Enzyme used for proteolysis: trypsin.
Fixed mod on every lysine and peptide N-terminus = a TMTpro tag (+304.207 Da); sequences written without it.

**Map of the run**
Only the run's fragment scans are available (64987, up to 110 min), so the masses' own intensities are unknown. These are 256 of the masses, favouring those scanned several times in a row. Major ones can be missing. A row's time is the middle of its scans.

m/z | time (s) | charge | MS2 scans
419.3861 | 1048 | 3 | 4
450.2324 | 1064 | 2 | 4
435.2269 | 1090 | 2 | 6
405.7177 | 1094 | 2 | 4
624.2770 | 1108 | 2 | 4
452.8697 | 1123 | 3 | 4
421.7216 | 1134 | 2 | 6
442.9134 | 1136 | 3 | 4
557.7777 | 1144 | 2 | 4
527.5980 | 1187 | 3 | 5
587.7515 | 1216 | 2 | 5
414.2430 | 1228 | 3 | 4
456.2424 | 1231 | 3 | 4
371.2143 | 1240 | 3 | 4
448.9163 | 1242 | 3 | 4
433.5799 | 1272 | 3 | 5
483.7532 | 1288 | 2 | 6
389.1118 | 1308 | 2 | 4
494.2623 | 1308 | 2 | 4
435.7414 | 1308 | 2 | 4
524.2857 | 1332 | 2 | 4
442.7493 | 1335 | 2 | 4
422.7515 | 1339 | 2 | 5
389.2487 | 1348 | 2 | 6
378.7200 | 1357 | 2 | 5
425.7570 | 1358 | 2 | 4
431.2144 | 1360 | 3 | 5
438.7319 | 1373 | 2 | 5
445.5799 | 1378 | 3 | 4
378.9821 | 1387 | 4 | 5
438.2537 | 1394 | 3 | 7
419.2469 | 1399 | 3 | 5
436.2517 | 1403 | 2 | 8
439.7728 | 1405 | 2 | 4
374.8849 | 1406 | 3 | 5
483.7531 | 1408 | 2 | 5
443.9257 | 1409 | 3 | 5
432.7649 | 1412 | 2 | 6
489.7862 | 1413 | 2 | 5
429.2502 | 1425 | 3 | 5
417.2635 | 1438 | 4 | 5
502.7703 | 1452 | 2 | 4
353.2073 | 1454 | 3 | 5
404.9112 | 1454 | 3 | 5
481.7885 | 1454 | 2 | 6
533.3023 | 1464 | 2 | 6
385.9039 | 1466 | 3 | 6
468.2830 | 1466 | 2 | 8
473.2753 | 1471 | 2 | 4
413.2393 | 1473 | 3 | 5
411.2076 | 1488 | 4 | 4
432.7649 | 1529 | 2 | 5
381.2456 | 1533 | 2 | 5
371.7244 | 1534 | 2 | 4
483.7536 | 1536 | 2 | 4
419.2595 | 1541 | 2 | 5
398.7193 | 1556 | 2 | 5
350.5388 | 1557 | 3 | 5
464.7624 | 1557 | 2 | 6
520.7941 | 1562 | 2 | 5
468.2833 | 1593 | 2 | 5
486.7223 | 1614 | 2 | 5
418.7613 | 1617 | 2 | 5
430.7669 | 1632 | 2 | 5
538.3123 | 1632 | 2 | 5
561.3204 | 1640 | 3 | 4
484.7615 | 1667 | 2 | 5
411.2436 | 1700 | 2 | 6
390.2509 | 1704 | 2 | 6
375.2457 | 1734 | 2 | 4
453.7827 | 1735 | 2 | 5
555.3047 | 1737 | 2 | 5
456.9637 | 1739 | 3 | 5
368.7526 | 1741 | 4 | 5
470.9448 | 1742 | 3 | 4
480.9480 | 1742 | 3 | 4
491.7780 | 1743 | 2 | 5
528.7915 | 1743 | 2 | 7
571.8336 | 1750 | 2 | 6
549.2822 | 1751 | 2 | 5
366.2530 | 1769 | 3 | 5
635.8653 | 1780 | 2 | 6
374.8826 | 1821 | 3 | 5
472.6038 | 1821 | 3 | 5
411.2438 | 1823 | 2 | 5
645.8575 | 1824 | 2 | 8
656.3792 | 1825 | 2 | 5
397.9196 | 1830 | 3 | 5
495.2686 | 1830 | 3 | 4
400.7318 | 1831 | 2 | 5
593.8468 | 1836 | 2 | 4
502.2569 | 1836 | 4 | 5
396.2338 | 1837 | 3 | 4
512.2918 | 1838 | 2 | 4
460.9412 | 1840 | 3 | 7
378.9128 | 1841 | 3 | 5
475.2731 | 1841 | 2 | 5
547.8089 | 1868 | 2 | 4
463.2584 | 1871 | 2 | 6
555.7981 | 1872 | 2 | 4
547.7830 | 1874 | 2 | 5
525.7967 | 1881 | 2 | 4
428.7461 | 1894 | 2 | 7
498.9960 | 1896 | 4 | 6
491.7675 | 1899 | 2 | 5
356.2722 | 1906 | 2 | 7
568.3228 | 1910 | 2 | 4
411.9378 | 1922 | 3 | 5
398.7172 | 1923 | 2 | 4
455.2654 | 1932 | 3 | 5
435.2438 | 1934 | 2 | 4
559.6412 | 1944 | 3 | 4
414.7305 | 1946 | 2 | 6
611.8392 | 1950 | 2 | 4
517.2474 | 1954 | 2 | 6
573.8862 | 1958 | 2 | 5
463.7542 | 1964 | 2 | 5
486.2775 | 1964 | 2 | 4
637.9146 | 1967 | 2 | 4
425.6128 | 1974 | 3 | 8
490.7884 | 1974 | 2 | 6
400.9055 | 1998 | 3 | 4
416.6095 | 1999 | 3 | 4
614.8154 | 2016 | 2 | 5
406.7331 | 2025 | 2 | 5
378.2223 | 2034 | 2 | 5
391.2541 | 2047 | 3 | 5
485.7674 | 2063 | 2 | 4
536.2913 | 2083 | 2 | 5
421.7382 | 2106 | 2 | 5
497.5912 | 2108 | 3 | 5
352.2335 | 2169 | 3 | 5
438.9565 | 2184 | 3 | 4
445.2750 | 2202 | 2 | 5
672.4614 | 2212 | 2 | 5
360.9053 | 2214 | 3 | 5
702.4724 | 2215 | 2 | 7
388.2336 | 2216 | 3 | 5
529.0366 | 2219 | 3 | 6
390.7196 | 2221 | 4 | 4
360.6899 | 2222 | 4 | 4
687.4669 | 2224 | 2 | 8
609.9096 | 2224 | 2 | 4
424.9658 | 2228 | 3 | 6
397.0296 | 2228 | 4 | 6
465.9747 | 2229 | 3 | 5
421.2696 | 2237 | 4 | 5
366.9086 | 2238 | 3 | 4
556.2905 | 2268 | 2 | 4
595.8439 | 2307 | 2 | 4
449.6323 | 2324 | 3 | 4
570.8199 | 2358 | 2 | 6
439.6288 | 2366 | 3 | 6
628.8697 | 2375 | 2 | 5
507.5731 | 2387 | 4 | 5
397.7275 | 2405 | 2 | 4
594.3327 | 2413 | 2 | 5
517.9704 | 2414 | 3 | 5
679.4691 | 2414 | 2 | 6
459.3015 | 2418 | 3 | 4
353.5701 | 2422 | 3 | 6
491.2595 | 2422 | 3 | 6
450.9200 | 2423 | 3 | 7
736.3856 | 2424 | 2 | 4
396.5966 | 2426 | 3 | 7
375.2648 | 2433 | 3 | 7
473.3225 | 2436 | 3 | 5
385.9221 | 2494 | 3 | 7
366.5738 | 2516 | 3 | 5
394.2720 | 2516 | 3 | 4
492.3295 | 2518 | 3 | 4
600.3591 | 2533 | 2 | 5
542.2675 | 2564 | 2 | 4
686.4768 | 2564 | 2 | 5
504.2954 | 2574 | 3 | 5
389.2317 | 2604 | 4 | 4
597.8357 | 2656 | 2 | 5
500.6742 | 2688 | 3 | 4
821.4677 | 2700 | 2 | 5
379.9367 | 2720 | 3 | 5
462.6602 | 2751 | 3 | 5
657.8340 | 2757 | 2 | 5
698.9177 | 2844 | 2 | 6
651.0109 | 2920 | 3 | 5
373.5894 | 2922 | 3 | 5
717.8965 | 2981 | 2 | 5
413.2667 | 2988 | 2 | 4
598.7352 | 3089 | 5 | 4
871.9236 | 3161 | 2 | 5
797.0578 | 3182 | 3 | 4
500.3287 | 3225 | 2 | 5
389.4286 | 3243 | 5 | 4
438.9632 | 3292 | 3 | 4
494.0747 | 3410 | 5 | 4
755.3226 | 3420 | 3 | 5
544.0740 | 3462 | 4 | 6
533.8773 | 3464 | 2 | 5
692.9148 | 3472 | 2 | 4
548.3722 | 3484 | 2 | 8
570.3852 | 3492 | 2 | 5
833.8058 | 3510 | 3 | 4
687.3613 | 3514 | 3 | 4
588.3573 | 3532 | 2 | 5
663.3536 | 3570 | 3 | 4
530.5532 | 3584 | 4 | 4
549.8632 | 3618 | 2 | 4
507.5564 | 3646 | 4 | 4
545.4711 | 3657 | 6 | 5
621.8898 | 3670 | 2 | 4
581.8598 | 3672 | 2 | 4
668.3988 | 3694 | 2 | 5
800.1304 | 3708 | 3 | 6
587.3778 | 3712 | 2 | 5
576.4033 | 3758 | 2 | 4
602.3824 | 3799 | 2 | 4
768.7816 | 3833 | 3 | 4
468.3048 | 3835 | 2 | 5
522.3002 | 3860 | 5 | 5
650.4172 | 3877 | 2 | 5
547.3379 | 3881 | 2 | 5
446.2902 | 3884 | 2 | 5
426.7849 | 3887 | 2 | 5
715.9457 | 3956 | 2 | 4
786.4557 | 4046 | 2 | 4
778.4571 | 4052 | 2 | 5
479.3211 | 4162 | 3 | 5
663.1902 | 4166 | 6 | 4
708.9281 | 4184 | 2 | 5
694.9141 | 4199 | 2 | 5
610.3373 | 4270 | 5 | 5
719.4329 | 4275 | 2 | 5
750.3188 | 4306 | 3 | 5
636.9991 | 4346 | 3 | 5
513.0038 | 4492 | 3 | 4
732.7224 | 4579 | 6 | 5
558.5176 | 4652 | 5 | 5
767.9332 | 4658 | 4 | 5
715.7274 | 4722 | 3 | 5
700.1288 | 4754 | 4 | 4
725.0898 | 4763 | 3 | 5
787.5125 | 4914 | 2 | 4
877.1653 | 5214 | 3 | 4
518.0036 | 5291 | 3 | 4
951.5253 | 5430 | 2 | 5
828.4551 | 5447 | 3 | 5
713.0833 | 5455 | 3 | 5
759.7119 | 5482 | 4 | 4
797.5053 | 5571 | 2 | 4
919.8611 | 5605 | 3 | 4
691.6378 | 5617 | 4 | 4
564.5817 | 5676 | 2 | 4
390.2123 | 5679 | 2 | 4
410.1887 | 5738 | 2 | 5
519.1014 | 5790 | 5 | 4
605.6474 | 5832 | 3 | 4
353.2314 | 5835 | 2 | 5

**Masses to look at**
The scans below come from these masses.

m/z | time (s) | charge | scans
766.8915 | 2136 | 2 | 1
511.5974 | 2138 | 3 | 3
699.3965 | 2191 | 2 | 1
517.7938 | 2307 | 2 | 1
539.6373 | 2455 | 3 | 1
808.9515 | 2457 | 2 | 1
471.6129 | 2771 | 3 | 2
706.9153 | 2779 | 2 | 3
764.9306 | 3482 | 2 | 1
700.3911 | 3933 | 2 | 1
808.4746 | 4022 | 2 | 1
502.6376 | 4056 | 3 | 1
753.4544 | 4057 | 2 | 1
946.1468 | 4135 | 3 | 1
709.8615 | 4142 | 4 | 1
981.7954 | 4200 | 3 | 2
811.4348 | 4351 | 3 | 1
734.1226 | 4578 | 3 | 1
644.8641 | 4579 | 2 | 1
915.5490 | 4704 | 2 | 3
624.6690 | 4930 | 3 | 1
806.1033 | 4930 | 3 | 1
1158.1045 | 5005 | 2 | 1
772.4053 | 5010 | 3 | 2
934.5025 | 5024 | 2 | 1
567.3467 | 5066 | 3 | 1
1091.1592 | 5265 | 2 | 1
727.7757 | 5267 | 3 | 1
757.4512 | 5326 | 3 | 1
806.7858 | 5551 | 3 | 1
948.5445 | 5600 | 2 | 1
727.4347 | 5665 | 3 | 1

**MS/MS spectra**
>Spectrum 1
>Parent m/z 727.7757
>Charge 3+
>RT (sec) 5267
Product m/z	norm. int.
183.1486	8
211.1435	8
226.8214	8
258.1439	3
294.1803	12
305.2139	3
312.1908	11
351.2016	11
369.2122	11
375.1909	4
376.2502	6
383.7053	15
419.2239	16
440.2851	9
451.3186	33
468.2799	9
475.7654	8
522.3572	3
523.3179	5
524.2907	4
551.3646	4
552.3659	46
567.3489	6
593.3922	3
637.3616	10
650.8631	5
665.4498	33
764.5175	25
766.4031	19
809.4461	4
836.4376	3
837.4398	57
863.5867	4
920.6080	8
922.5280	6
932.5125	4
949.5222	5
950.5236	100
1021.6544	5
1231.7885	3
Ranked matches:
- AFNEALPLTGVVLTK (0.99)
Peak labels: {"internal-LP-CO": 183.1486, "internal-LP": 211.1435, "internal-TGV": 258.1439, "internal-PLT-H2O": 294.1803, "cleaved tag": 305.2139, "internal-PLT": 312.1908, "internal-PLTG": 369.2122, "b1": 376.2502, "y1": 451.3186, "internal-PLTGV": 468.2799, "b2": 523.3179, "y2": 552.3659, "internal-PLTGVV": 567.3489, "b3": 637.3616, "y3": 665.4498, "y4": 764.5175, "b4": 766.4031, "a5": 809.4461, "b5": 837.4398, "y5": 863.5867, "y6": 920.6080, "a6": 922.5280, "b6-H2O": 932.5125, "b6": 950.5236, "y7": 1021.6544, "y9": 1231.7885}

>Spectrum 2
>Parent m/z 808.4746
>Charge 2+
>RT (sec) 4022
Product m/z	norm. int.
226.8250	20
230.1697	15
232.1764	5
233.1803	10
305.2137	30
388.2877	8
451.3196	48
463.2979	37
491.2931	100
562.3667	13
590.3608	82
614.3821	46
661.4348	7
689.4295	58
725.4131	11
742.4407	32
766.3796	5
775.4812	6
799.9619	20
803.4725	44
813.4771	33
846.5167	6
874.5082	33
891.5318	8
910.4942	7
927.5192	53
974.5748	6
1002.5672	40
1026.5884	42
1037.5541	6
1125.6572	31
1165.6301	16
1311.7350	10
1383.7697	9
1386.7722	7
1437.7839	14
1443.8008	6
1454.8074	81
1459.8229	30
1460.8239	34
Ranked matches:
- WVVNAQYK (0.99)
Peak labels: {"cleaved tag": 305.2137, "y1": 451.3196, "a1": 463.2979, "b1": 491.2931, "a2": 562.3667, "b2": 590.3608, "y2": 614.3821, "a3": 661.4348, "b3": 689.4295, "y3-NH3": 725.4131, "y3": 742.4407, "a4": 775.4812, "precursor-NH3^2": 799.9619, "b4": 803.4725, "y4": 813.4771, "a5": 846.5167, "b5": 874.5082, "y5-NH3": 910.4942, "y5": 927.5192, "a6": 974.5748, "b6": 1002.5672, "y6": 1026.5884, "y7": 1125.6572, "b7": 1165.6301}

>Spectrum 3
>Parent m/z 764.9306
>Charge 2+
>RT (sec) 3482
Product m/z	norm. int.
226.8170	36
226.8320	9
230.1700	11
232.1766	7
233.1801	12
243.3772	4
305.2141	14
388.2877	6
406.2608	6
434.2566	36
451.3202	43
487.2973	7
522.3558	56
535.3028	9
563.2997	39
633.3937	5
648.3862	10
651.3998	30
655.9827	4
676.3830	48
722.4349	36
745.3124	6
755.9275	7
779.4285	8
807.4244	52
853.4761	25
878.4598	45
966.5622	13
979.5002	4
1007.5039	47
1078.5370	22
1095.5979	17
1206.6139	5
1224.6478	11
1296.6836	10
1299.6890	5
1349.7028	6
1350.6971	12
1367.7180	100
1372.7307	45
Ranked matches:
- EELMAEAK (0.99)
Peak labels: {"cleaved tag": 305.2141, "a1": 406.2608, "b1": 434.2566, "y1": 451.3202, "y2": 522.3558, "a2": 535.3028, "b2": 563.2997, "y3-H2O": 633.3937, "a3": 648.3862, "y3": 651.3998, "b3": 676.3830, "y4": 722.4349, "precursor-H2O^2": 755.9275, "a4": 779.4285, "b4": 807.4244, "y5": 853.4761, "b5": 878.4598, "y6": 966.5622, "b6": 1007.5039, "b7": 1078.5370, "y7": 1095.5979}

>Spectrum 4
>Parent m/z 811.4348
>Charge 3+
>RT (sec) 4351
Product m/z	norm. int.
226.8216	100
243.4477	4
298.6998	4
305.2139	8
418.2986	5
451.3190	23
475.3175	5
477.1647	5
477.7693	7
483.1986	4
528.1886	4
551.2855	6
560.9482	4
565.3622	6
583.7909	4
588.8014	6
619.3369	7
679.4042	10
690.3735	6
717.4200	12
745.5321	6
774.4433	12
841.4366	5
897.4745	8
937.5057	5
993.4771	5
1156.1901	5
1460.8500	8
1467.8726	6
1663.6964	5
Ranked matches:
- GINQGPTM[Oxidation]GVIFSMNNK (0.90)
Peak labels: {"cleaved tag": 305.2139, "y1": 451.3190, "b2": 475.3175, "y2": 565.3622, "y3": 679.4042, "b4": 717.4200, "b5": 774.4433, "y5": 897.4745}
Likely also present: NAEASTDELNDSLNLASNQLDQM[Oxidation]K (4+), giving b3 619.3369, b4 690.3735, y4 841.4366, b7 993.4771

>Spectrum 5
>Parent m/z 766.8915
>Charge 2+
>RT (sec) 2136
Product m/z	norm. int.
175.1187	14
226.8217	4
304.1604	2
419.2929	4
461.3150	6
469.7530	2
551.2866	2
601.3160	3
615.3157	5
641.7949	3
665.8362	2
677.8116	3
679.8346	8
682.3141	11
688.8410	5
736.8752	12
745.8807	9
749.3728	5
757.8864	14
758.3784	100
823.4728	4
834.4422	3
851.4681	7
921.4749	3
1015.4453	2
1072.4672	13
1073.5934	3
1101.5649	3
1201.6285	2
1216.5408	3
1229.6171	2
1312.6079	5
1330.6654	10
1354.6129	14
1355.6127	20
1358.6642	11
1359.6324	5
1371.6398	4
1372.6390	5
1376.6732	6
Ranked matches:
- RGGFESYQER (0.99)
Peak labels: {"y1": 175.1187, "y2": 304.1604, "b1": 461.3150, "b6^2": 469.7530, "b7^2": 551.2866, "b8^2": 615.3157, "b9^2": 679.8346, "y5": 682.3141, "precursor-H2O^2": 757.8864, "precursor-NH3^2": 758.3784, "a5": 823.4728, "b5-NH3": 834.4422, "b5": 851.4681, "b6-NH3": 921.4749, "y8": 1015.4453, "y9": 1072.4672, "b7": 1101.5649, "a8": 1201.6285, "b8": 1229.6171, "a9": 1330.6654, "b9": 1358.6642}

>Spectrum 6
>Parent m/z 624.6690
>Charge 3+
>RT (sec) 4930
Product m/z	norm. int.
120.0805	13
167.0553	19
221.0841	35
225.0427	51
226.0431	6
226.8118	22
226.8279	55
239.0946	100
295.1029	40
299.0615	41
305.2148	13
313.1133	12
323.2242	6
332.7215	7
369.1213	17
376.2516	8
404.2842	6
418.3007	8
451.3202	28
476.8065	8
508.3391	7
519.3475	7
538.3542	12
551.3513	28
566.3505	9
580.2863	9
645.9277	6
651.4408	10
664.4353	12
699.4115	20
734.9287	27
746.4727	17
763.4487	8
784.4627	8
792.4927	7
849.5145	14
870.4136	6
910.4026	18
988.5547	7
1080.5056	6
Ranked matches:
- VFLQGLGSADNW[Trp->Kynurenin]TR (0.85)
Peak labels: {"Imm-F": 120.0805, "cleaved tag": 305.2148, "b1": 404.2842, "b2": 551.3513, "y4": 580.2863, "b3": 664.4353, "b4": 792.4927, "b5": 849.5145, "y8": 910.4026, "y10": 1080.5056}

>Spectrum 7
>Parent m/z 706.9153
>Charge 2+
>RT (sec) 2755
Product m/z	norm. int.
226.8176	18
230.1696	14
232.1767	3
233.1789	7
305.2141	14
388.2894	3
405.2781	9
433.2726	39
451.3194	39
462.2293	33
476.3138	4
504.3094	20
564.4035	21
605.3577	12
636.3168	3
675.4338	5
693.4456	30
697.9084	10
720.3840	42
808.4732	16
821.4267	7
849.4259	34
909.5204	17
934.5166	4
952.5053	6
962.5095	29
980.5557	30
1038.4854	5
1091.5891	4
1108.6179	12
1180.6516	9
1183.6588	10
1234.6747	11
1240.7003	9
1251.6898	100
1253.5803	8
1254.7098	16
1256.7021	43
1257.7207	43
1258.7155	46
Ranked matches:
- QATDELK (0.99)
Peak labels: {"cleaved tag": 305.2141, "a1": 405.2781, "b1": 433.2726, "y1": 451.3194, "a2": 476.3138, "b2": 504.3094, "y2": 564.4035, "b3": 605.3577, "y3-H2O": 675.4338, "y3": 693.4456, "precursor-H2O^2": 697.9084, "b4": 720.3840, "y4": 808.4732, "a5": 821.4267, "b5": 849.4259, "y5": 909.5204, "a6": 934.5166, "b6": 962.5095, "y6": 980.5557}

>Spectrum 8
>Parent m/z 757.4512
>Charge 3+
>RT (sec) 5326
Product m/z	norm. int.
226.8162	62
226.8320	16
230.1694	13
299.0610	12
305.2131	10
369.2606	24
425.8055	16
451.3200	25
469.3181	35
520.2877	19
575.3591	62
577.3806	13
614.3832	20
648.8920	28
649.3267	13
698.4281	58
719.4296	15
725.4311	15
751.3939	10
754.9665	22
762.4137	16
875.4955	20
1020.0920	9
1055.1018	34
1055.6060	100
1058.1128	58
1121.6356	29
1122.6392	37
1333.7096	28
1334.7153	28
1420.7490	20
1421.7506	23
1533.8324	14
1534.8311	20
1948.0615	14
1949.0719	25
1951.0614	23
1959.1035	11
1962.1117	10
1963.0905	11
Ranked matches:
- KISPDFVLLEFTRP (0.99)
Peak labels: {"cleaved tag": 305.2131, "b1^2": 369.2606, "b2^2": 425.8055, "b3^2": 469.3181, "y4": 520.2877, "b5^2": 575.3591, "b6^2": 648.8920, "y5": 649.3267, "b7^2": 698.4281, "b8^2": 754.9665, "y6": 762.4137, "y7": 875.4955, "y9": 1121.6356, "y9 13C": 1122.6392, "y11": 1333.7096, "y11 13C": 1334.7153, "y12": 1420.7490, "y12 13C": 1421.7506, "y13": 1533.8324, "y13 13C": 1534.8311}

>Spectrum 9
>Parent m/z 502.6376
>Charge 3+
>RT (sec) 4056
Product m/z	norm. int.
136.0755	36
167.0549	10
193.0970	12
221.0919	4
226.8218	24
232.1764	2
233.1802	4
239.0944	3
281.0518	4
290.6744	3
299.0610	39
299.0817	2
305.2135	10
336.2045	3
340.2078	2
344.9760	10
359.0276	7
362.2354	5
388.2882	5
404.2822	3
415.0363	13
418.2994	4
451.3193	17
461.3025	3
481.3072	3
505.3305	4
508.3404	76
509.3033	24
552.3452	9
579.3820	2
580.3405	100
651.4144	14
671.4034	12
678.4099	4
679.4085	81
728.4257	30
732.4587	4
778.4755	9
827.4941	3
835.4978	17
Ranked matches:
- GFAVVGYGK (0.99)
Peak labels: {"Imm-Y": 136.0755, "internal-GY-CO": 193.0970, "internal-GY": 221.0919, "cleaved tag": 305.2135, "y3^2": 336.2045, "b1": 362.2354, "y1": 451.3193, "a2": 481.3072, "y2": 508.3404, "b2": 509.3033, "a3": 552.3452, "b3": 580.3405, "a4": 651.4144, "y3": 671.4034, "b4": 679.4085, "y4": 728.4257, "b5": 778.4755, "y5": 827.4941, "b6": 835.4978}

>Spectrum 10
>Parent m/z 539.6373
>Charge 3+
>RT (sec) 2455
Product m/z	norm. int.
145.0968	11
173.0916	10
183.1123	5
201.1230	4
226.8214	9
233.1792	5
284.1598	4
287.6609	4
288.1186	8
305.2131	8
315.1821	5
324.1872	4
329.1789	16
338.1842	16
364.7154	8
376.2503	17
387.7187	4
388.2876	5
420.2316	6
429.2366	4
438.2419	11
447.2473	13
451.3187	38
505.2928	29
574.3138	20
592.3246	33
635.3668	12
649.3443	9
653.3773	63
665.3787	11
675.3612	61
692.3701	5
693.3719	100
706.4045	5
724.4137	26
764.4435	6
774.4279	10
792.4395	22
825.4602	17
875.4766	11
Ranked matches:
- AESTVTADSK (0.99)
Peak labels: {"internal-TA-CO": 145.0968, "internal-TA": 173.0916, "internal-TV-H2O": 183.1123, "internal-TV": 201.1230, "internal-TAD": 288.1186, "cleaved tag": 305.2131, "b1": 376.2503, "y1": 451.3187, "b2": 505.2928, "b3-H2O": 574.3138, "b3": 592.3246, "y3-H2O": 635.3668, "y3": 653.3773, "a4": 665.3787, "b4-H2O": 675.3612, "b4": 693.3719, "y4-H2O": 706.4045, "y4": 724.4137, "a5": 764.4435, "b5-H2O": 774.4279, "b5": 792.4395, "y5": 825.4602, "b6-H2O": 875.4766}

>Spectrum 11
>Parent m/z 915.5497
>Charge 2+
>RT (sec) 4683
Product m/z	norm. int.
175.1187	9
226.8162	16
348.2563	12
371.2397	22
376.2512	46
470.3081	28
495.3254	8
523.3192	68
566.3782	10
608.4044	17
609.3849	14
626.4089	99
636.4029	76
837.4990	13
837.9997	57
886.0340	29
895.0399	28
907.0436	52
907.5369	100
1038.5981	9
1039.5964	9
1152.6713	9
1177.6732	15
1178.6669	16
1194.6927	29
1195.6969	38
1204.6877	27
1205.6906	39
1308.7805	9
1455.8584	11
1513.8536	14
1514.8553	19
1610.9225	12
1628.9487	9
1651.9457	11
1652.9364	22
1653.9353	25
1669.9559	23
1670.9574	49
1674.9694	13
Ranked matches:
- AFLPGSLVDVRPVR (0.90)
Peak labels: {"y1": 175.1187, "a1": 348.2563, "y3": 371.2397, "b1": 376.2512, "a2": 495.3254, "b2": 523.3192, "a3": 608.4044, "y5-NH3": 609.3849, "y5": 626.4089, "b3": 636.4029, "precursor-NH3^2": 907.0436, "y11-NH3": 1177.6732, "y11-NH3 13C": 1178.6669, "y11": 1194.6927, "y11 13C": 1195.6969, "b9": 1204.6877, "b9 13C": 1205.6906}

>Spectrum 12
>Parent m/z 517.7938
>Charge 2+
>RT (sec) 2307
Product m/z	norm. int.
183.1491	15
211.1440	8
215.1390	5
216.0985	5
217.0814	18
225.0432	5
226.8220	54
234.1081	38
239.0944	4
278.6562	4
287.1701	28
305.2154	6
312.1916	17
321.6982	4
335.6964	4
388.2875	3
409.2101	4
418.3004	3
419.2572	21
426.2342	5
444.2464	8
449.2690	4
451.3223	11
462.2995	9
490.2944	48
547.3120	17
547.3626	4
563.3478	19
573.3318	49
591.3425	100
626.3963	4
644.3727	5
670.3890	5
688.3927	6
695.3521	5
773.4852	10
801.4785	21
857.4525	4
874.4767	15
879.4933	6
Ranked matches:
- NATPITN (0.95)
Peak labels: {"internal-PI-CO": 183.1491, "internal-PI": 211.1440, "internal-IT": 215.1390, "y2-H2O": 216.0985, "y2-NH3": 217.0814, "y2": 234.1081, "cleaved tag": 305.2154, "internal-TPI": 312.1916, "b1": 419.2572, "y4-H2O": 426.2342, "y4": 444.2464, "a2": 462.2995, "b2": 490.2944, "a3": 563.3478, "b3-H2O": 573.3318, "b3": 591.3425, "b4-H2O": 670.3890, "b4": 688.3927, "a5": 773.4852, "b5": 801.4785}

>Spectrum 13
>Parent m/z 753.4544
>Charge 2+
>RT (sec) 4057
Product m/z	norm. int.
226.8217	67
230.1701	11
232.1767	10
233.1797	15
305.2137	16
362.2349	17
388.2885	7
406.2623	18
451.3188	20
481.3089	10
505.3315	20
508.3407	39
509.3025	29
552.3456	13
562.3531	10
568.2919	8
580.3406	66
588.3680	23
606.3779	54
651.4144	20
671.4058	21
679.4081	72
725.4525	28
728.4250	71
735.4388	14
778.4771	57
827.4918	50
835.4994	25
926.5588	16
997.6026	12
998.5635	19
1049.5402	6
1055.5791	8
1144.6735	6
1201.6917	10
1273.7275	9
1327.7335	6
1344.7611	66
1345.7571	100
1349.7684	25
Same neutral mass as scan 9, in a different charge state and at about the same time. The peaks in common include that scan's b4, b5, b6, y1, y2, y3, y4 and y5.
Ranked matches:
- GFAVVGYGK (0.99)
Peak labels: {"cleaved tag": 305.2137, "b1": 362.2349, "y1": 451.3188, "a2": 481.3089, "y2": 508.3407, "b2": 509.3025, "a3": 552.3456, "b3": 580.3406, "a4": 651.4144, "y3": 671.4058, "b4": 679.4081, "y4": 728.4250, "b5": 778.4771, "y5": 827.4918, "b6": 835.4994, "y6": 926.5588, "y7": 997.6026, "b7": 998.5635, "b8": 1055.5791, "y8": 1144.6735}

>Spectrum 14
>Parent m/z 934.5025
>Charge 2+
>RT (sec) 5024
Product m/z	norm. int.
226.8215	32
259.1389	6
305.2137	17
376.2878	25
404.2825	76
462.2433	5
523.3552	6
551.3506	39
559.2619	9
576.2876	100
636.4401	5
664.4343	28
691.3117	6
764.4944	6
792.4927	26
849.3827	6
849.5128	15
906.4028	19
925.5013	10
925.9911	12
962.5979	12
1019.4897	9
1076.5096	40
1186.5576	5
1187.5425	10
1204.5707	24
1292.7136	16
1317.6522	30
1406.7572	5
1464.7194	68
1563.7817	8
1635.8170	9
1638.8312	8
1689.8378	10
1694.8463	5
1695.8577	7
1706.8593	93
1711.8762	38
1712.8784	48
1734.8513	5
Against scan 6, this peptide measures about 3.99 Da lighter. Recurring here: scan 6's b1, b2, b3, b4 and b5. Moved by the same mass: that scan's y4 to 576.2876, y8 to 906.4028, y10 to 1076.5096.
Ranked matches:
- VFLQGLGSADNWTR (0.99)
Peak labels: {"y2-NH3": 259.1389, "cleaved tag": 305.2137, "a1": 376.2878, "b1": 404.2825, "y3": 462.2433, "a2": 523.3552, "b2": 551.3506, "y4-NH3": 559.2619, "y4": 576.2876, "a3": 636.4401, "b3": 664.4343, "y5": 691.3117, "a4": 764.4944, "b4": 792.4927, "y7": 849.3827, "b5": 849.5128, "y8": 906.4028, "precursor-H2O^2": 925.5013, "precursor-NH3^2": 925.9911, "b6": 962.5979, "y9": 1019.4897, "y10": 1076.5096, "y11-H2O": 1186.5576, "y11-NH3": 1187.5425, "y11": 1204.5707, "b10": 1292.7136, "y12": 1317.6522, "b11": 1406.7572, "y13": 1464.7194}

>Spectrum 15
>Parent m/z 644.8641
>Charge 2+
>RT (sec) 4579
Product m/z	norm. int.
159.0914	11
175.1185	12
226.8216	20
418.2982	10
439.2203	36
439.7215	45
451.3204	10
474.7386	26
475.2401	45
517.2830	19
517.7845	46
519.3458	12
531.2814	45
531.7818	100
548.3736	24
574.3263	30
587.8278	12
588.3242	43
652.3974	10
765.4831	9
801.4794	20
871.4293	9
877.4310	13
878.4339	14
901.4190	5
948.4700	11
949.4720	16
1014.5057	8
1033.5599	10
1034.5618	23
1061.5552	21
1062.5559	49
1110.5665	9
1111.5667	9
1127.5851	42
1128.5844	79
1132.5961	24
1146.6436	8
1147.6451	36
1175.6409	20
Ranked matches:
- IFSLYGER (0.90)
Peak labels: {"y1": 175.1185, "b1": 418.2982, "b3": 652.3974, "b4": 765.4831, "y7": 871.4293}

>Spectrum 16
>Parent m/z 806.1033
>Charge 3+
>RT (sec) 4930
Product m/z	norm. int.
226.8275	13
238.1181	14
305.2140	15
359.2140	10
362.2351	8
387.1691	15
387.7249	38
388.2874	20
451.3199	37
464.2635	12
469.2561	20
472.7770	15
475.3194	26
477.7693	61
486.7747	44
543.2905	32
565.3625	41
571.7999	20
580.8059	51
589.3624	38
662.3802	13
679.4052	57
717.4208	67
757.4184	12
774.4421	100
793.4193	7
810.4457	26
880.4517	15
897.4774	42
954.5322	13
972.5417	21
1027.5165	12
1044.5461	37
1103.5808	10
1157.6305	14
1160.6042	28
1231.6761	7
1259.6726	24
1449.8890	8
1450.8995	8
Against scan 4, the neutral mass is about 15.99 Da lighter. Recurring here: scan 4's b2, b4, b5, y1, y2, y3 and y5.
Ranked matches:
- GINQGPTMGVIFSMNNK (0.99)
Peak labels: {"cleaved tag": 305.2140, "b1": 362.2351, "internal-GPTM": 387.1691, "y1": 451.3199, "b2": 475.3194, "y2": 565.3625, "b3": 589.3624, "y3-NH3": 662.3802, "y3": 679.4052, "b4": 717.4208, "b5-NH3": 757.4184, "b5": 774.4421, "y4-NH3": 793.4193, "y4": 810.4457, "y5-NH3": 880.4517, "y5": 897.4774, "b7-H2O": 954.5322, "b7": 972.5417, "y6-NH3": 1027.5165, "y6": 1044.5461, "b8": 1103.5808, "y7": 1157.6305, "b9": 1160.6042, "a10": 1231.6761, "b10": 1259.6726}

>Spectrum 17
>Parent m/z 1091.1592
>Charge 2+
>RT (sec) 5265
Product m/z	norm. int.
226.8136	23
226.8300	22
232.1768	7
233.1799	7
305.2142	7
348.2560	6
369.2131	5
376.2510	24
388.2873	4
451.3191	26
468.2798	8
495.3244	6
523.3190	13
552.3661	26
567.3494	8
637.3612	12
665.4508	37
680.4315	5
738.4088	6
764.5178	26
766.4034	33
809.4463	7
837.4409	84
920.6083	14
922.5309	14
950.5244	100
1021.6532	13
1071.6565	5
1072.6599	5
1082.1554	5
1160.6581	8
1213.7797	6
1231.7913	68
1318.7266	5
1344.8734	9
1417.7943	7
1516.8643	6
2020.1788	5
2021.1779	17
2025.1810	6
Same neutral mass as scan 1, in a different charge state and at about the same time. The peaks in common include scan 1's b6, y1, y2, y3, y4, y6, y7 and y9.
Ranked matches:
- AFNEALPLTGVVLTK (0.99)
Peak labels: {"cleaved tag": 305.2142, "a1": 348.2560, "internal-PLTG": 369.2131, "b1": 376.2510, "y1": 451.3191, "internal-PLTGV": 468.2798, "a2": 495.3244, "b2": 523.3190, "y2": 552.3661, "internal-PLTGVV": 567.3494, "b3": 637.3612, "y3": 665.4508, "a4": 738.4088, "y4": 764.5178, "b4": 766.4034, "a5": 809.4463, "b5": 837.4409, "y6": 920.6083, "a6": 922.5309, "b6": 950.5244, "y7": 1021.6532, "precursor-H2O^2": 1082.1554, "b8": 1160.6581, "y9-H2O": 1213.7797, "y9": 1231.7913, "b10": 1318.7266, "y10": 1344.8734, "b11": 1417.7943, "b12": 1516.8643}

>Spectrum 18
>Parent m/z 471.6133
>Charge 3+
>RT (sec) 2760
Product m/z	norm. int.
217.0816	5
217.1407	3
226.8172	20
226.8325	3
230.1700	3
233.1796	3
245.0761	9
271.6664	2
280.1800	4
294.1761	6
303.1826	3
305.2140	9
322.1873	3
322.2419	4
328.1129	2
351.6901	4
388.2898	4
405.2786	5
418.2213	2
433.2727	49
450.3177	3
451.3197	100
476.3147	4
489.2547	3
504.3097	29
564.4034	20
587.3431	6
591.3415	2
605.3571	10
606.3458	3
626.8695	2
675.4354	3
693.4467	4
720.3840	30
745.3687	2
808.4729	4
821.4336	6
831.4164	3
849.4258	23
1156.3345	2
Same neutral mass as scan 7, in a different charge state and at about the same time. Shared peaks include that scan's b2, b3, b4, b5, y1, y2, y3 and y4.
Ranked matches:
- QATDELK (0.99)
Peak labels: {"internal-TD": 217.0816, "internal-DE": 245.0761, "cleaved tag": 305.2140, "a1": 405.2786, "b1": 433.2727, "y1": 451.3197, "a2": 476.3147, "b2": 504.3097, "y2": 564.4034, "b3-H2O": 587.3431, "b3": 605.3571, "y3-H2O": 675.4354, "y3": 693.4467, "b4": 720.3840, "y4": 808.4729, "a5": 821.4336, "b5-H2O": 831.4164, "b5": 849.4258}

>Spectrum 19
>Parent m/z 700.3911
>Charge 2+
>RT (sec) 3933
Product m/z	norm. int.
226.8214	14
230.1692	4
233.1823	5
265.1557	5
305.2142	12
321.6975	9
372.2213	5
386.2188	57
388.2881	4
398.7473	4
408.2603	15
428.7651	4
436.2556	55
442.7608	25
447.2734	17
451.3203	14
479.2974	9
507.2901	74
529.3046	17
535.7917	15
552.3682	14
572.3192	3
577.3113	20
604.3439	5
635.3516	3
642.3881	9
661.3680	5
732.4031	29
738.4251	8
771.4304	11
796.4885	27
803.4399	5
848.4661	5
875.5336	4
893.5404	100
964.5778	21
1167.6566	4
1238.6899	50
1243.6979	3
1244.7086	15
Ranked matches:
- SHIELEGTLP (0.45)
- SHIEIEGTLP (0.45)
Peak labels (first sequence): {"cleaved tag": 305.2142, "b5^2": 442.7608, "b2": 529.3046, "b7^2": 535.7917, "b8-H2O^2": 577.3113, "b3": 642.3881, "b4": 771.4304}

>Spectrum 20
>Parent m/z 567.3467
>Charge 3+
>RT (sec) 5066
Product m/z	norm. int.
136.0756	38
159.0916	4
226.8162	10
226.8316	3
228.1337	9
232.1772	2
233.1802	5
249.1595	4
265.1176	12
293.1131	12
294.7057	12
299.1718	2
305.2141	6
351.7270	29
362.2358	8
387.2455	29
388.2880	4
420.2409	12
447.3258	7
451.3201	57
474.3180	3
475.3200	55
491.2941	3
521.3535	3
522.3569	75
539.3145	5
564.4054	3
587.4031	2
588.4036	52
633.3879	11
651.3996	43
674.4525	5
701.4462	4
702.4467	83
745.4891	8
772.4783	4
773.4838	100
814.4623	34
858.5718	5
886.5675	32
Ranked matches:
- GILNALYEAK (0.99)
Peak labels: {"Imm-Y": 136.0756, "internal-LN": 228.1337, "internal-YE-CO": 265.1176, "internal-YE": 293.1131, "internal-LNA": 299.1718, "cleaved tag": 305.2141, "b1": 362.2358, "a2": 447.3258, "y1": 451.3201, "b2": 475.3200, "y2": 522.3569, "b3": 588.4036, "y3-H2O": 633.3879, "y3": 651.3996, "a4": 674.4525, "b4": 702.4467, "a5": 745.4891, "b5": 773.4838, "y4": 814.4623, "a6": 858.5718, "b6": 886.5675}

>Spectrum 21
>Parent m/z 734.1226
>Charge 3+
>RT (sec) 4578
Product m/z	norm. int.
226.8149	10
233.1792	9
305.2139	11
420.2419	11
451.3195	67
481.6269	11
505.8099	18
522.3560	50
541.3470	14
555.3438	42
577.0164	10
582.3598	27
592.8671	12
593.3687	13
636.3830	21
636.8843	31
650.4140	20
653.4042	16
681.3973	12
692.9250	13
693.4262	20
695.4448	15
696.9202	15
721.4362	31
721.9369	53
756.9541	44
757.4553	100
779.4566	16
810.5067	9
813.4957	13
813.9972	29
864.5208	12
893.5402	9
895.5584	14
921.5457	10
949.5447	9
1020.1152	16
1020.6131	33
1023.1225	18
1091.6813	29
Ranked matches:
- DGTKVPVSLIMK (0.99)
Peak labels: {"cleaved tag": 305.2139, "b1": 420.2419, "y1": 451.3195, "b4^2": 505.8099, "b5^2": 555.3438, "y2": 582.3598, "b7^2": 653.4042, "y3": 695.4448, "b8^2": 696.9202, "y5": 895.5584, "y7": 1091.6813}

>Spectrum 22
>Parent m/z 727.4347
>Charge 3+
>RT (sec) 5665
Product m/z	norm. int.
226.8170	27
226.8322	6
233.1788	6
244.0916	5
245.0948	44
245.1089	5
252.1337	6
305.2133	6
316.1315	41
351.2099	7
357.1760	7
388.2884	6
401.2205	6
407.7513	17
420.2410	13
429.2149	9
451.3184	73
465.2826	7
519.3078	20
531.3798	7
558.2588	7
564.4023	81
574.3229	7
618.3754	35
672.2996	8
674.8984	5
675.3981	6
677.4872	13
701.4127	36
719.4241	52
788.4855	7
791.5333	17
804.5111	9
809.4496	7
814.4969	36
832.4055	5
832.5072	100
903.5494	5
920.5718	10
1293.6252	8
Ranked matches:
- DVVTLPM[Oxidation]ALENLLK (0.99)
Peak labels: {"internal-EN": 244.0916, "internal-PM[Oxidation]": 245.0948, "cleaved tag": 305.2133, "internal-PM[Oxidation]A": 316.1315, "internal-LEN": 357.1760, "b1": 420.2410, "internal-LPM[Oxidation]A": 429.2149, "y1": 451.3184, "b2": 519.3078, "internal-PM[Oxidation]ALE": 558.2588, "y2": 564.4023, "b3": 618.3754, "internal-PM[Oxidation]ALEN": 672.2996, "y9^2": 674.8984, "y9^2 13C": 675.3981, "y3": 677.4872, "b4-H2O": 701.4127, "b4": 719.4241, "y4": 791.5333, "a5": 804.5111, "b5-H2O": 814.4969, "b5": 832.5072, "y5-NH3": 903.5494, "y5": 920.5718}

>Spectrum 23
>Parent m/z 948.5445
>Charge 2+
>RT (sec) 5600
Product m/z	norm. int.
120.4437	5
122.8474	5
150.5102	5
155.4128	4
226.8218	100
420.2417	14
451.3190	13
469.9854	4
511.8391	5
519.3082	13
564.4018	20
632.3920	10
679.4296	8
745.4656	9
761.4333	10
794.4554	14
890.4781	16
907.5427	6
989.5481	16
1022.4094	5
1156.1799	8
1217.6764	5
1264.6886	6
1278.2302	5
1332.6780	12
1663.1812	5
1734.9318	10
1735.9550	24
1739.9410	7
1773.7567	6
Ranked matches:
- DVLEEVIDDLK (0.99)
Peak labels: {"b1": 420.2417, "y1": 451.3190, "b2": 519.3082, "y2": 564.4018, "b3": 632.3920, "y3": 679.4296, "b4": 761.4333, "y4": 794.4554, "b5": 890.4781, "y5": 907.5427, "b6": 989.5481, "y8": 1264.6886, "b9": 1332.6780}

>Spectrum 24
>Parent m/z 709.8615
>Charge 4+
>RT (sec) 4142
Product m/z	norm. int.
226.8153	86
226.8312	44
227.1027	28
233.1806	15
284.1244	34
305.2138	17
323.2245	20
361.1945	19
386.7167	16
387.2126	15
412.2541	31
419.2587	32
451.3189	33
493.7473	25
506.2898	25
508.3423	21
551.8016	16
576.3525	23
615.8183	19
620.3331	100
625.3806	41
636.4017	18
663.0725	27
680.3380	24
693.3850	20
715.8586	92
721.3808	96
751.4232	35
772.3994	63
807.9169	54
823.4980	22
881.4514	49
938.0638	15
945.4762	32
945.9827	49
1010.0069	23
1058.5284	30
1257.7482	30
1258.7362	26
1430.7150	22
Ranked matches:
- NSNTPEGAFAIAEEYDKSER (0.99)
Peak labels: {"internal-PE": 227.1027, "internal-PEG": 284.1244, "cleaved tag": 305.2138, "y4^2": 412.2541, "b1": 419.2587, "b2": 506.2898, "y7^2": 615.8183, "b3": 620.3331, "y8^2": 680.3380, "a4": 693.3850, "y9^2": 715.8586, "b4": 721.3808, "y10^2": 772.3994, "y11^2": 807.9169, "y4": 823.4980, "y12^2": 881.4514, "y14^2": 945.4762, "y14^2 13C": 945.9827, "y15^2": 1010.0069, "y16^2": 1058.5284, "y9": 1430.7150}

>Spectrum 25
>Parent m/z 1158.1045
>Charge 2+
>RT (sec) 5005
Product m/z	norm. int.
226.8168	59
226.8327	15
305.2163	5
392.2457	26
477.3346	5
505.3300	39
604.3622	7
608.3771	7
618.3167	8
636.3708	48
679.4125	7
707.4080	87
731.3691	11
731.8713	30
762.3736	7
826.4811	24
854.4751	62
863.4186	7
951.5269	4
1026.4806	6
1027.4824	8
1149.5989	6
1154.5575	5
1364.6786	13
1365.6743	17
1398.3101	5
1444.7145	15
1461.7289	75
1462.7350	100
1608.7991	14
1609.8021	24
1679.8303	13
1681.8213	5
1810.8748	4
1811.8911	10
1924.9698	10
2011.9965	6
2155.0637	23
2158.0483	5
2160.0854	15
Ranked matches:
- SLMAFPPLQYTGSPSTASR (0.99)
Peak labels: {"cleaved tag": 305.2163, "b1": 392.2457, "a2": 477.3346, "b2": 505.3300, "a3": 608.3771, "y6": 618.3167, "b3": 636.3708, "a4": 679.4125, "b4": 707.4080, "y14^2": 731.3691, "y8": 762.3736, "a5": 826.4811, "b5": 854.4751, "y9": 863.4186, "b6": 951.5269, "y10": 1026.4806, "y10 13C": 1027.4824, "precursor-NH3^2": 1149.5989, "y13": 1364.6786, "y13 13C": 1365.6743, "y14-NH3": 1444.7145, "y14": 1461.7289, "y14 13C": 1462.7350, "y15": 1608.7991, "y15 13C": 1609.8021, "y16": 1679.8303, "y17": 1810.8748}

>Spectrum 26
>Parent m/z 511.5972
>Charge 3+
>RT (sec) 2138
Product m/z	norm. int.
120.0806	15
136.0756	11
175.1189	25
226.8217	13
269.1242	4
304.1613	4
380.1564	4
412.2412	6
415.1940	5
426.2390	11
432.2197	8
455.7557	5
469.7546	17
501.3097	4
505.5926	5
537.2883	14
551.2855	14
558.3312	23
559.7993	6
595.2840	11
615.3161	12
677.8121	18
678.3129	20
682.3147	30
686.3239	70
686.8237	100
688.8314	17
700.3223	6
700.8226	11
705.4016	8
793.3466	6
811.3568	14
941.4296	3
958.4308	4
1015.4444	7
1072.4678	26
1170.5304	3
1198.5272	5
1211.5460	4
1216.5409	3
Same neutral mass as scan 5, at another charge and at about the same time. Recurring here: scan 5's b6^2, b7^2, b8^2, y1, y2, y5, y8 and y9.
Ranked matches:
- RGGFESYQER (0.99)
Peak labels: {"Imm-F": 120.0806, "Imm-Y": 136.0756, "y1": 175.1189, "y2": 304.1613, "y3-NH3": 415.1940, "b5^2": 426.2390, "y3": 432.2197, "b6^2": 469.7546, "b2-NH3": 501.3097, "precursor-H2O^3": 505.5926, "b7^2": 551.2855, "b3-NH3": 558.3312, "y4": 595.2840, "b8^2": 615.3161, "y5": 682.3147, "b4-NH3": 705.4016, "y6-H2O": 793.3466, "y6": 811.3568, "y7": 958.4308, "y8": 1015.4444, "y9": 1072.4678}

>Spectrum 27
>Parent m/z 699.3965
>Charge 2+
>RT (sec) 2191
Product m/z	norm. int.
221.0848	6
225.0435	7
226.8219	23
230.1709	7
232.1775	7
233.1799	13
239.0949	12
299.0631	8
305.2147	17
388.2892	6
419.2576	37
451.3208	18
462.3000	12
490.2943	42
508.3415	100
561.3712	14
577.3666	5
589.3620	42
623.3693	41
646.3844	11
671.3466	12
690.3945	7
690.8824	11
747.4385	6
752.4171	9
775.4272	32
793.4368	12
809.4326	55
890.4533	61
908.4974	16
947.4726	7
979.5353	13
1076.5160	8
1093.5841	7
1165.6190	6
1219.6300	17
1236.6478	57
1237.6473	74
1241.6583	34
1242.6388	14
Ranked matches:
- ANVADDGK (0.40)
- AVNADDGK (0.05)
Peak labels (first sequence): {"cleaved tag": 305.2147, "y1": 451.3208, "a2": 462.3000, "b2": 490.2943, "y2": 508.3415, "a3": 561.3712, "b3": 589.3620, "y3": 623.3693, "precursor-H2O^2": 690.3945, "precursor-NH3^2": 690.8824, "b5": 775.4272, "y5": 809.4326, "b6": 890.4533, "y6": 908.4974, "b7": 947.4726}

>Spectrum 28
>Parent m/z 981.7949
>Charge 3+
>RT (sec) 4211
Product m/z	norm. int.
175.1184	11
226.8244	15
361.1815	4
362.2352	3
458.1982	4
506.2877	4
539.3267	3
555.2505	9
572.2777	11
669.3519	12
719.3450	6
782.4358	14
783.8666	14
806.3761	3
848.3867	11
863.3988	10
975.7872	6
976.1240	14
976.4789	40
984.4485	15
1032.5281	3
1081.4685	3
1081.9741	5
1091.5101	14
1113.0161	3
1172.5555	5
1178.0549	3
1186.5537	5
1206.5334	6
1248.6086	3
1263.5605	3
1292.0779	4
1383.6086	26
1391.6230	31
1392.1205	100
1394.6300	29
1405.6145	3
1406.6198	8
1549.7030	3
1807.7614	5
Ranked matches:
- GGSYIYSSEEGFRDDIGSFPNGER (0.99)
Peak labels: {"y1": 175.1184, "y3": 361.1815, "b1": 362.2352, "y4-NH3": 458.1982, "b3": 506.2877, "y5-NH3": 555.2505, "y5": 572.2777, "b4": 669.3519, "y6": 719.3450, "b5": 782.4358, "y14^2": 783.8666, "y7": 806.3761, "y15^2": 848.3867, "y8": 863.3988, "precursor-H2O^3": 975.7872, "precursor-NH3^3": 976.1240, "y9": 976.4789, "b15^2": 984.4485, "b7": 1032.5281, "y19^2": 1081.4685, "y19^2 13C": 1081.9741, "y10": 1091.5101, "b18^2": 1113.0161, "b19^2": 1186.5537, "y11": 1206.5334, "b9": 1248.6086, "y14-NH3": 1549.7030}

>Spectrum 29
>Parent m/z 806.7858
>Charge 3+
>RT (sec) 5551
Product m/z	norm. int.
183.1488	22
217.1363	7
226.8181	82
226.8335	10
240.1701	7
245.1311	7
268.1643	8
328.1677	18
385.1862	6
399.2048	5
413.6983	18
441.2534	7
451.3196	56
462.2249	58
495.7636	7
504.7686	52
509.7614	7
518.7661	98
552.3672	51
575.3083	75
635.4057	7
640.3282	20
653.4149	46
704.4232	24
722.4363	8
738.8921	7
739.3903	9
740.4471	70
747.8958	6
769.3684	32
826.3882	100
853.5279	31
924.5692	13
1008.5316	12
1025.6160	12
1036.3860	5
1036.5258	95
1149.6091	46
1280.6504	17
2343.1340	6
Ranked matches:
- DGYEGPILMLTALSTTK (0.99)
Peak labels: {"internal-LM-CO": 217.1363, "internal-LM": 245.1311, "internal-GPI": 268.1643, "y1": 451.3196, "y2": 552.3672, "y3-H2O": 635.4057, "b3": 640.3282, "y3": 653.4149, "y4-H2O": 722.4363, "y4": 740.4471, "b4": 769.3684, "b5": 826.3882, "y5": 853.5279, "y6": 924.5692, "a7": 1008.5316, "y7": 1025.6160, "b7": 1036.5258, "b8": 1149.6091, "b9": 1280.6504}

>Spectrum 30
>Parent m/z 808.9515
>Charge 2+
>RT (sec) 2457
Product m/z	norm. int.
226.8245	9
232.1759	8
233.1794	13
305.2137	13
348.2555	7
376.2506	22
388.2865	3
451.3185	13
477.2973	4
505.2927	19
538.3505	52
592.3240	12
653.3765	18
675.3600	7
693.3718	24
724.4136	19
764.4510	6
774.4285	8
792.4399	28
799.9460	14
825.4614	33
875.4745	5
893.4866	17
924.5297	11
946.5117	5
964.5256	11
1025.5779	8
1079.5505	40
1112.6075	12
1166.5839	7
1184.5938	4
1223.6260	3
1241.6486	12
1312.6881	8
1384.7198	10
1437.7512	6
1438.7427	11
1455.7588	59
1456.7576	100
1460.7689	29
The same neutral mass as scan 10, at another charge and at about the same time. The peaks in common include scan 10's b2, b3, b4, b5, y1, y3, y4 and y5.
Ranked matches:
- AESTVTADSK (0.99)
Peak labels: {"cleaved tag": 305.2137, "a1": 348.2555, "b1": 376.2506, "y1": 451.3185, "a2": 477.2973, "b2": 505.2927, "y2": 538.3505, "b3": 592.3240, "y3": 653.3765, "b4-H2O": 675.3600, "b4": 693.3718, "y4": 724.4136, "b5-H2O": 774.4285, "b5": 792.4399, "precursor-H2O^2": 799.9460, "y5": 825.4614, "b6-H2O": 875.4745, "b6": 893.4866, "y6": 924.5297, "b7-H2O": 946.5117, "b7": 964.5256, "y7": 1025.5779, "b8": 1079.5505, "y8": 1112.6075, "b9": 1166.5839, "y9": 1241.6486}

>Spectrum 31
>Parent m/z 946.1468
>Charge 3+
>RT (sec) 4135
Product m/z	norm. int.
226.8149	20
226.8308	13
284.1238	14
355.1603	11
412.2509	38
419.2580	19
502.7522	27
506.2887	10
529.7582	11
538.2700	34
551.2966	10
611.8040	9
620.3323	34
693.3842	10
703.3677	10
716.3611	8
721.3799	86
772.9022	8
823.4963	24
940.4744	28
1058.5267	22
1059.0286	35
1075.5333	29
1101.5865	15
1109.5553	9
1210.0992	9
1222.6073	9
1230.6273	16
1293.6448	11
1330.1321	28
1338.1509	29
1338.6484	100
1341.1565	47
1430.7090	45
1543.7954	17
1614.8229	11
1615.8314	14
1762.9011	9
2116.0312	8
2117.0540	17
The same neutral mass as scan 24, at another charge and at about the same time. Recurring here: scan 24's b1, b2, b3, b4, y4, y4^2, y9 and y16^2.
Ranked matches:
- NSNTPEGAFAIAEEYDKSER (0.99)
Peak labels: {"internal-PEG": 284.1238, "internal-PEGA": 355.1603, "y4^2": 412.2509, "b1": 419.2580, "b2": 506.2887, "y6^2": 551.2966, "b3": 620.3323, "a4": 693.3842, "b4-H2O": 703.3677, "b4": 721.3799, "y4": 823.4963, "precursor-NH3^3": 940.4744, "y16^2": 1058.5267, "y16^2 13C": 1059.0286, "b8": 1075.5333, "y6": 1101.5865, "b9": 1222.6073, "y7": 1230.6273, "b10": 1293.6448, "y9": 1430.7090, "y10": 1543.7954, "y11": 1614.8229, "y11 13C": 1615.8314}

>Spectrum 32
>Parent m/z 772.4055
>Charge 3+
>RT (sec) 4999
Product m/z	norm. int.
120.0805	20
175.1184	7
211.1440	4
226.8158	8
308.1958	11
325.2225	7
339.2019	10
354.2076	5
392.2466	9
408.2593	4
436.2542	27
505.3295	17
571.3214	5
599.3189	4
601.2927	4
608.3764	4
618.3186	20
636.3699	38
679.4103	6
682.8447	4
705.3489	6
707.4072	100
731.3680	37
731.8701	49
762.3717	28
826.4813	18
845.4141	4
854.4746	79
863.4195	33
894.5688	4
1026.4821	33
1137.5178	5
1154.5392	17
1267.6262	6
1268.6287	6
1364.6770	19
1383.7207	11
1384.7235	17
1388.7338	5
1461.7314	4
Same neutral mass as scan 25, at another charge and at about the same time. Shared peaks include that scan's b5, y6, y8, y9, y10, y13, y14 and y14^2.
Ranked matches:
- SLMAFPPLQYTGSPSTASR (0.99)
Peak labels: {"Imm-F": 120.0805, "y1": 175.1184, "internal-PL": 211.1440, "internal-PPL": 308.1958, "internal-PLQ": 339.2019, "b1": 392.2466, "internal-PPLQ": 436.2542, "b2": 505.3295, "internal-PPLQY": 599.3189, "y6-NH3": 601.2927, "a3": 608.3764, "y6": 618.3186, "b3": 636.3699, "a4": 679.4103, "y13^2": 682.8447, "y7": 705.3489, "b4": 707.4072, "y14^2": 731.3680, "y14^2 13C": 731.8701, "y8": 762.3717, "a5": 826.4813, "y9-H2O": 845.4141, "b5": 854.4746, "y9": 863.4195, "y10": 1026.4821, "y11-NH3": 1137.5178, "y11": 1154.5392, "y12": 1267.6262, "y12 13C": 1268.6287, "y13": 1364.6770, "y14": 1461.7314}

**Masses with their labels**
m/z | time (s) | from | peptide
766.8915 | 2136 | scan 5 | RGGFESYQER
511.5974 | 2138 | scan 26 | RGGFESYQER
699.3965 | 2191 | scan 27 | ANVADDGK (only a guess)
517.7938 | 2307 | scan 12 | NATPITN
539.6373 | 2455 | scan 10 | AESTVTADSK
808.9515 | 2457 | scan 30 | AESTVTADSK
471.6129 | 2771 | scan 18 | QATDELK
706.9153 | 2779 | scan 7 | QATDELK
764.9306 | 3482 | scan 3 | EELMAEAK
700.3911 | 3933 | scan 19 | SHIELEGTLP (I or L uncertain)
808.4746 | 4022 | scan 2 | WVVNAQYK
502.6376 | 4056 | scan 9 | GFAVVGYGK
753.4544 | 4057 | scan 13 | GFAVVGYGK
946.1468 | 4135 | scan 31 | NSNTPEGAFAIAEEYDKSER
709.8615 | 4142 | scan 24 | NSNTPEGAFAIAEEYDKSER
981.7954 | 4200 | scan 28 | GGSYIYSSEEGFRDDIGSFPNGER
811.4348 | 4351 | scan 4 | GINQGPTM[Oxidation]GVIFSMNNK
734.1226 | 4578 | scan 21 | DGTKVPVSLIMK
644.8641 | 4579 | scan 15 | IFSLYGER
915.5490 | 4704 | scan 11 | AFLPGSLVDVRPVR
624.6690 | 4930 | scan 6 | VFLQGLGSADNW[Trp->Kynurenin]TR
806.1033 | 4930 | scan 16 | GINQGPTMGVIFSMNNK
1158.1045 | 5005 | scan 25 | SLMAFPPLQYTGSPSTASR
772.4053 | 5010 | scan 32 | SLMAFPPLQYTGSPSTASR
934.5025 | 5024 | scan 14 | VFLQGLGSADNWTR
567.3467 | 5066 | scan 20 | GILNALYEAK
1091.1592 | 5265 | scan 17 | AFNEALPLTGVVLTK
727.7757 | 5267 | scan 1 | AFNEALPLTGVVLTK
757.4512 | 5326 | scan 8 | KISPDFVLLEFTRP
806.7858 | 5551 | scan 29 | DGYEGPILMLTALSTTK
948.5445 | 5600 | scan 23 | DVLEEVIDDLK
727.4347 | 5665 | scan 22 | DVVTLPM[Oxidation]ALENLLK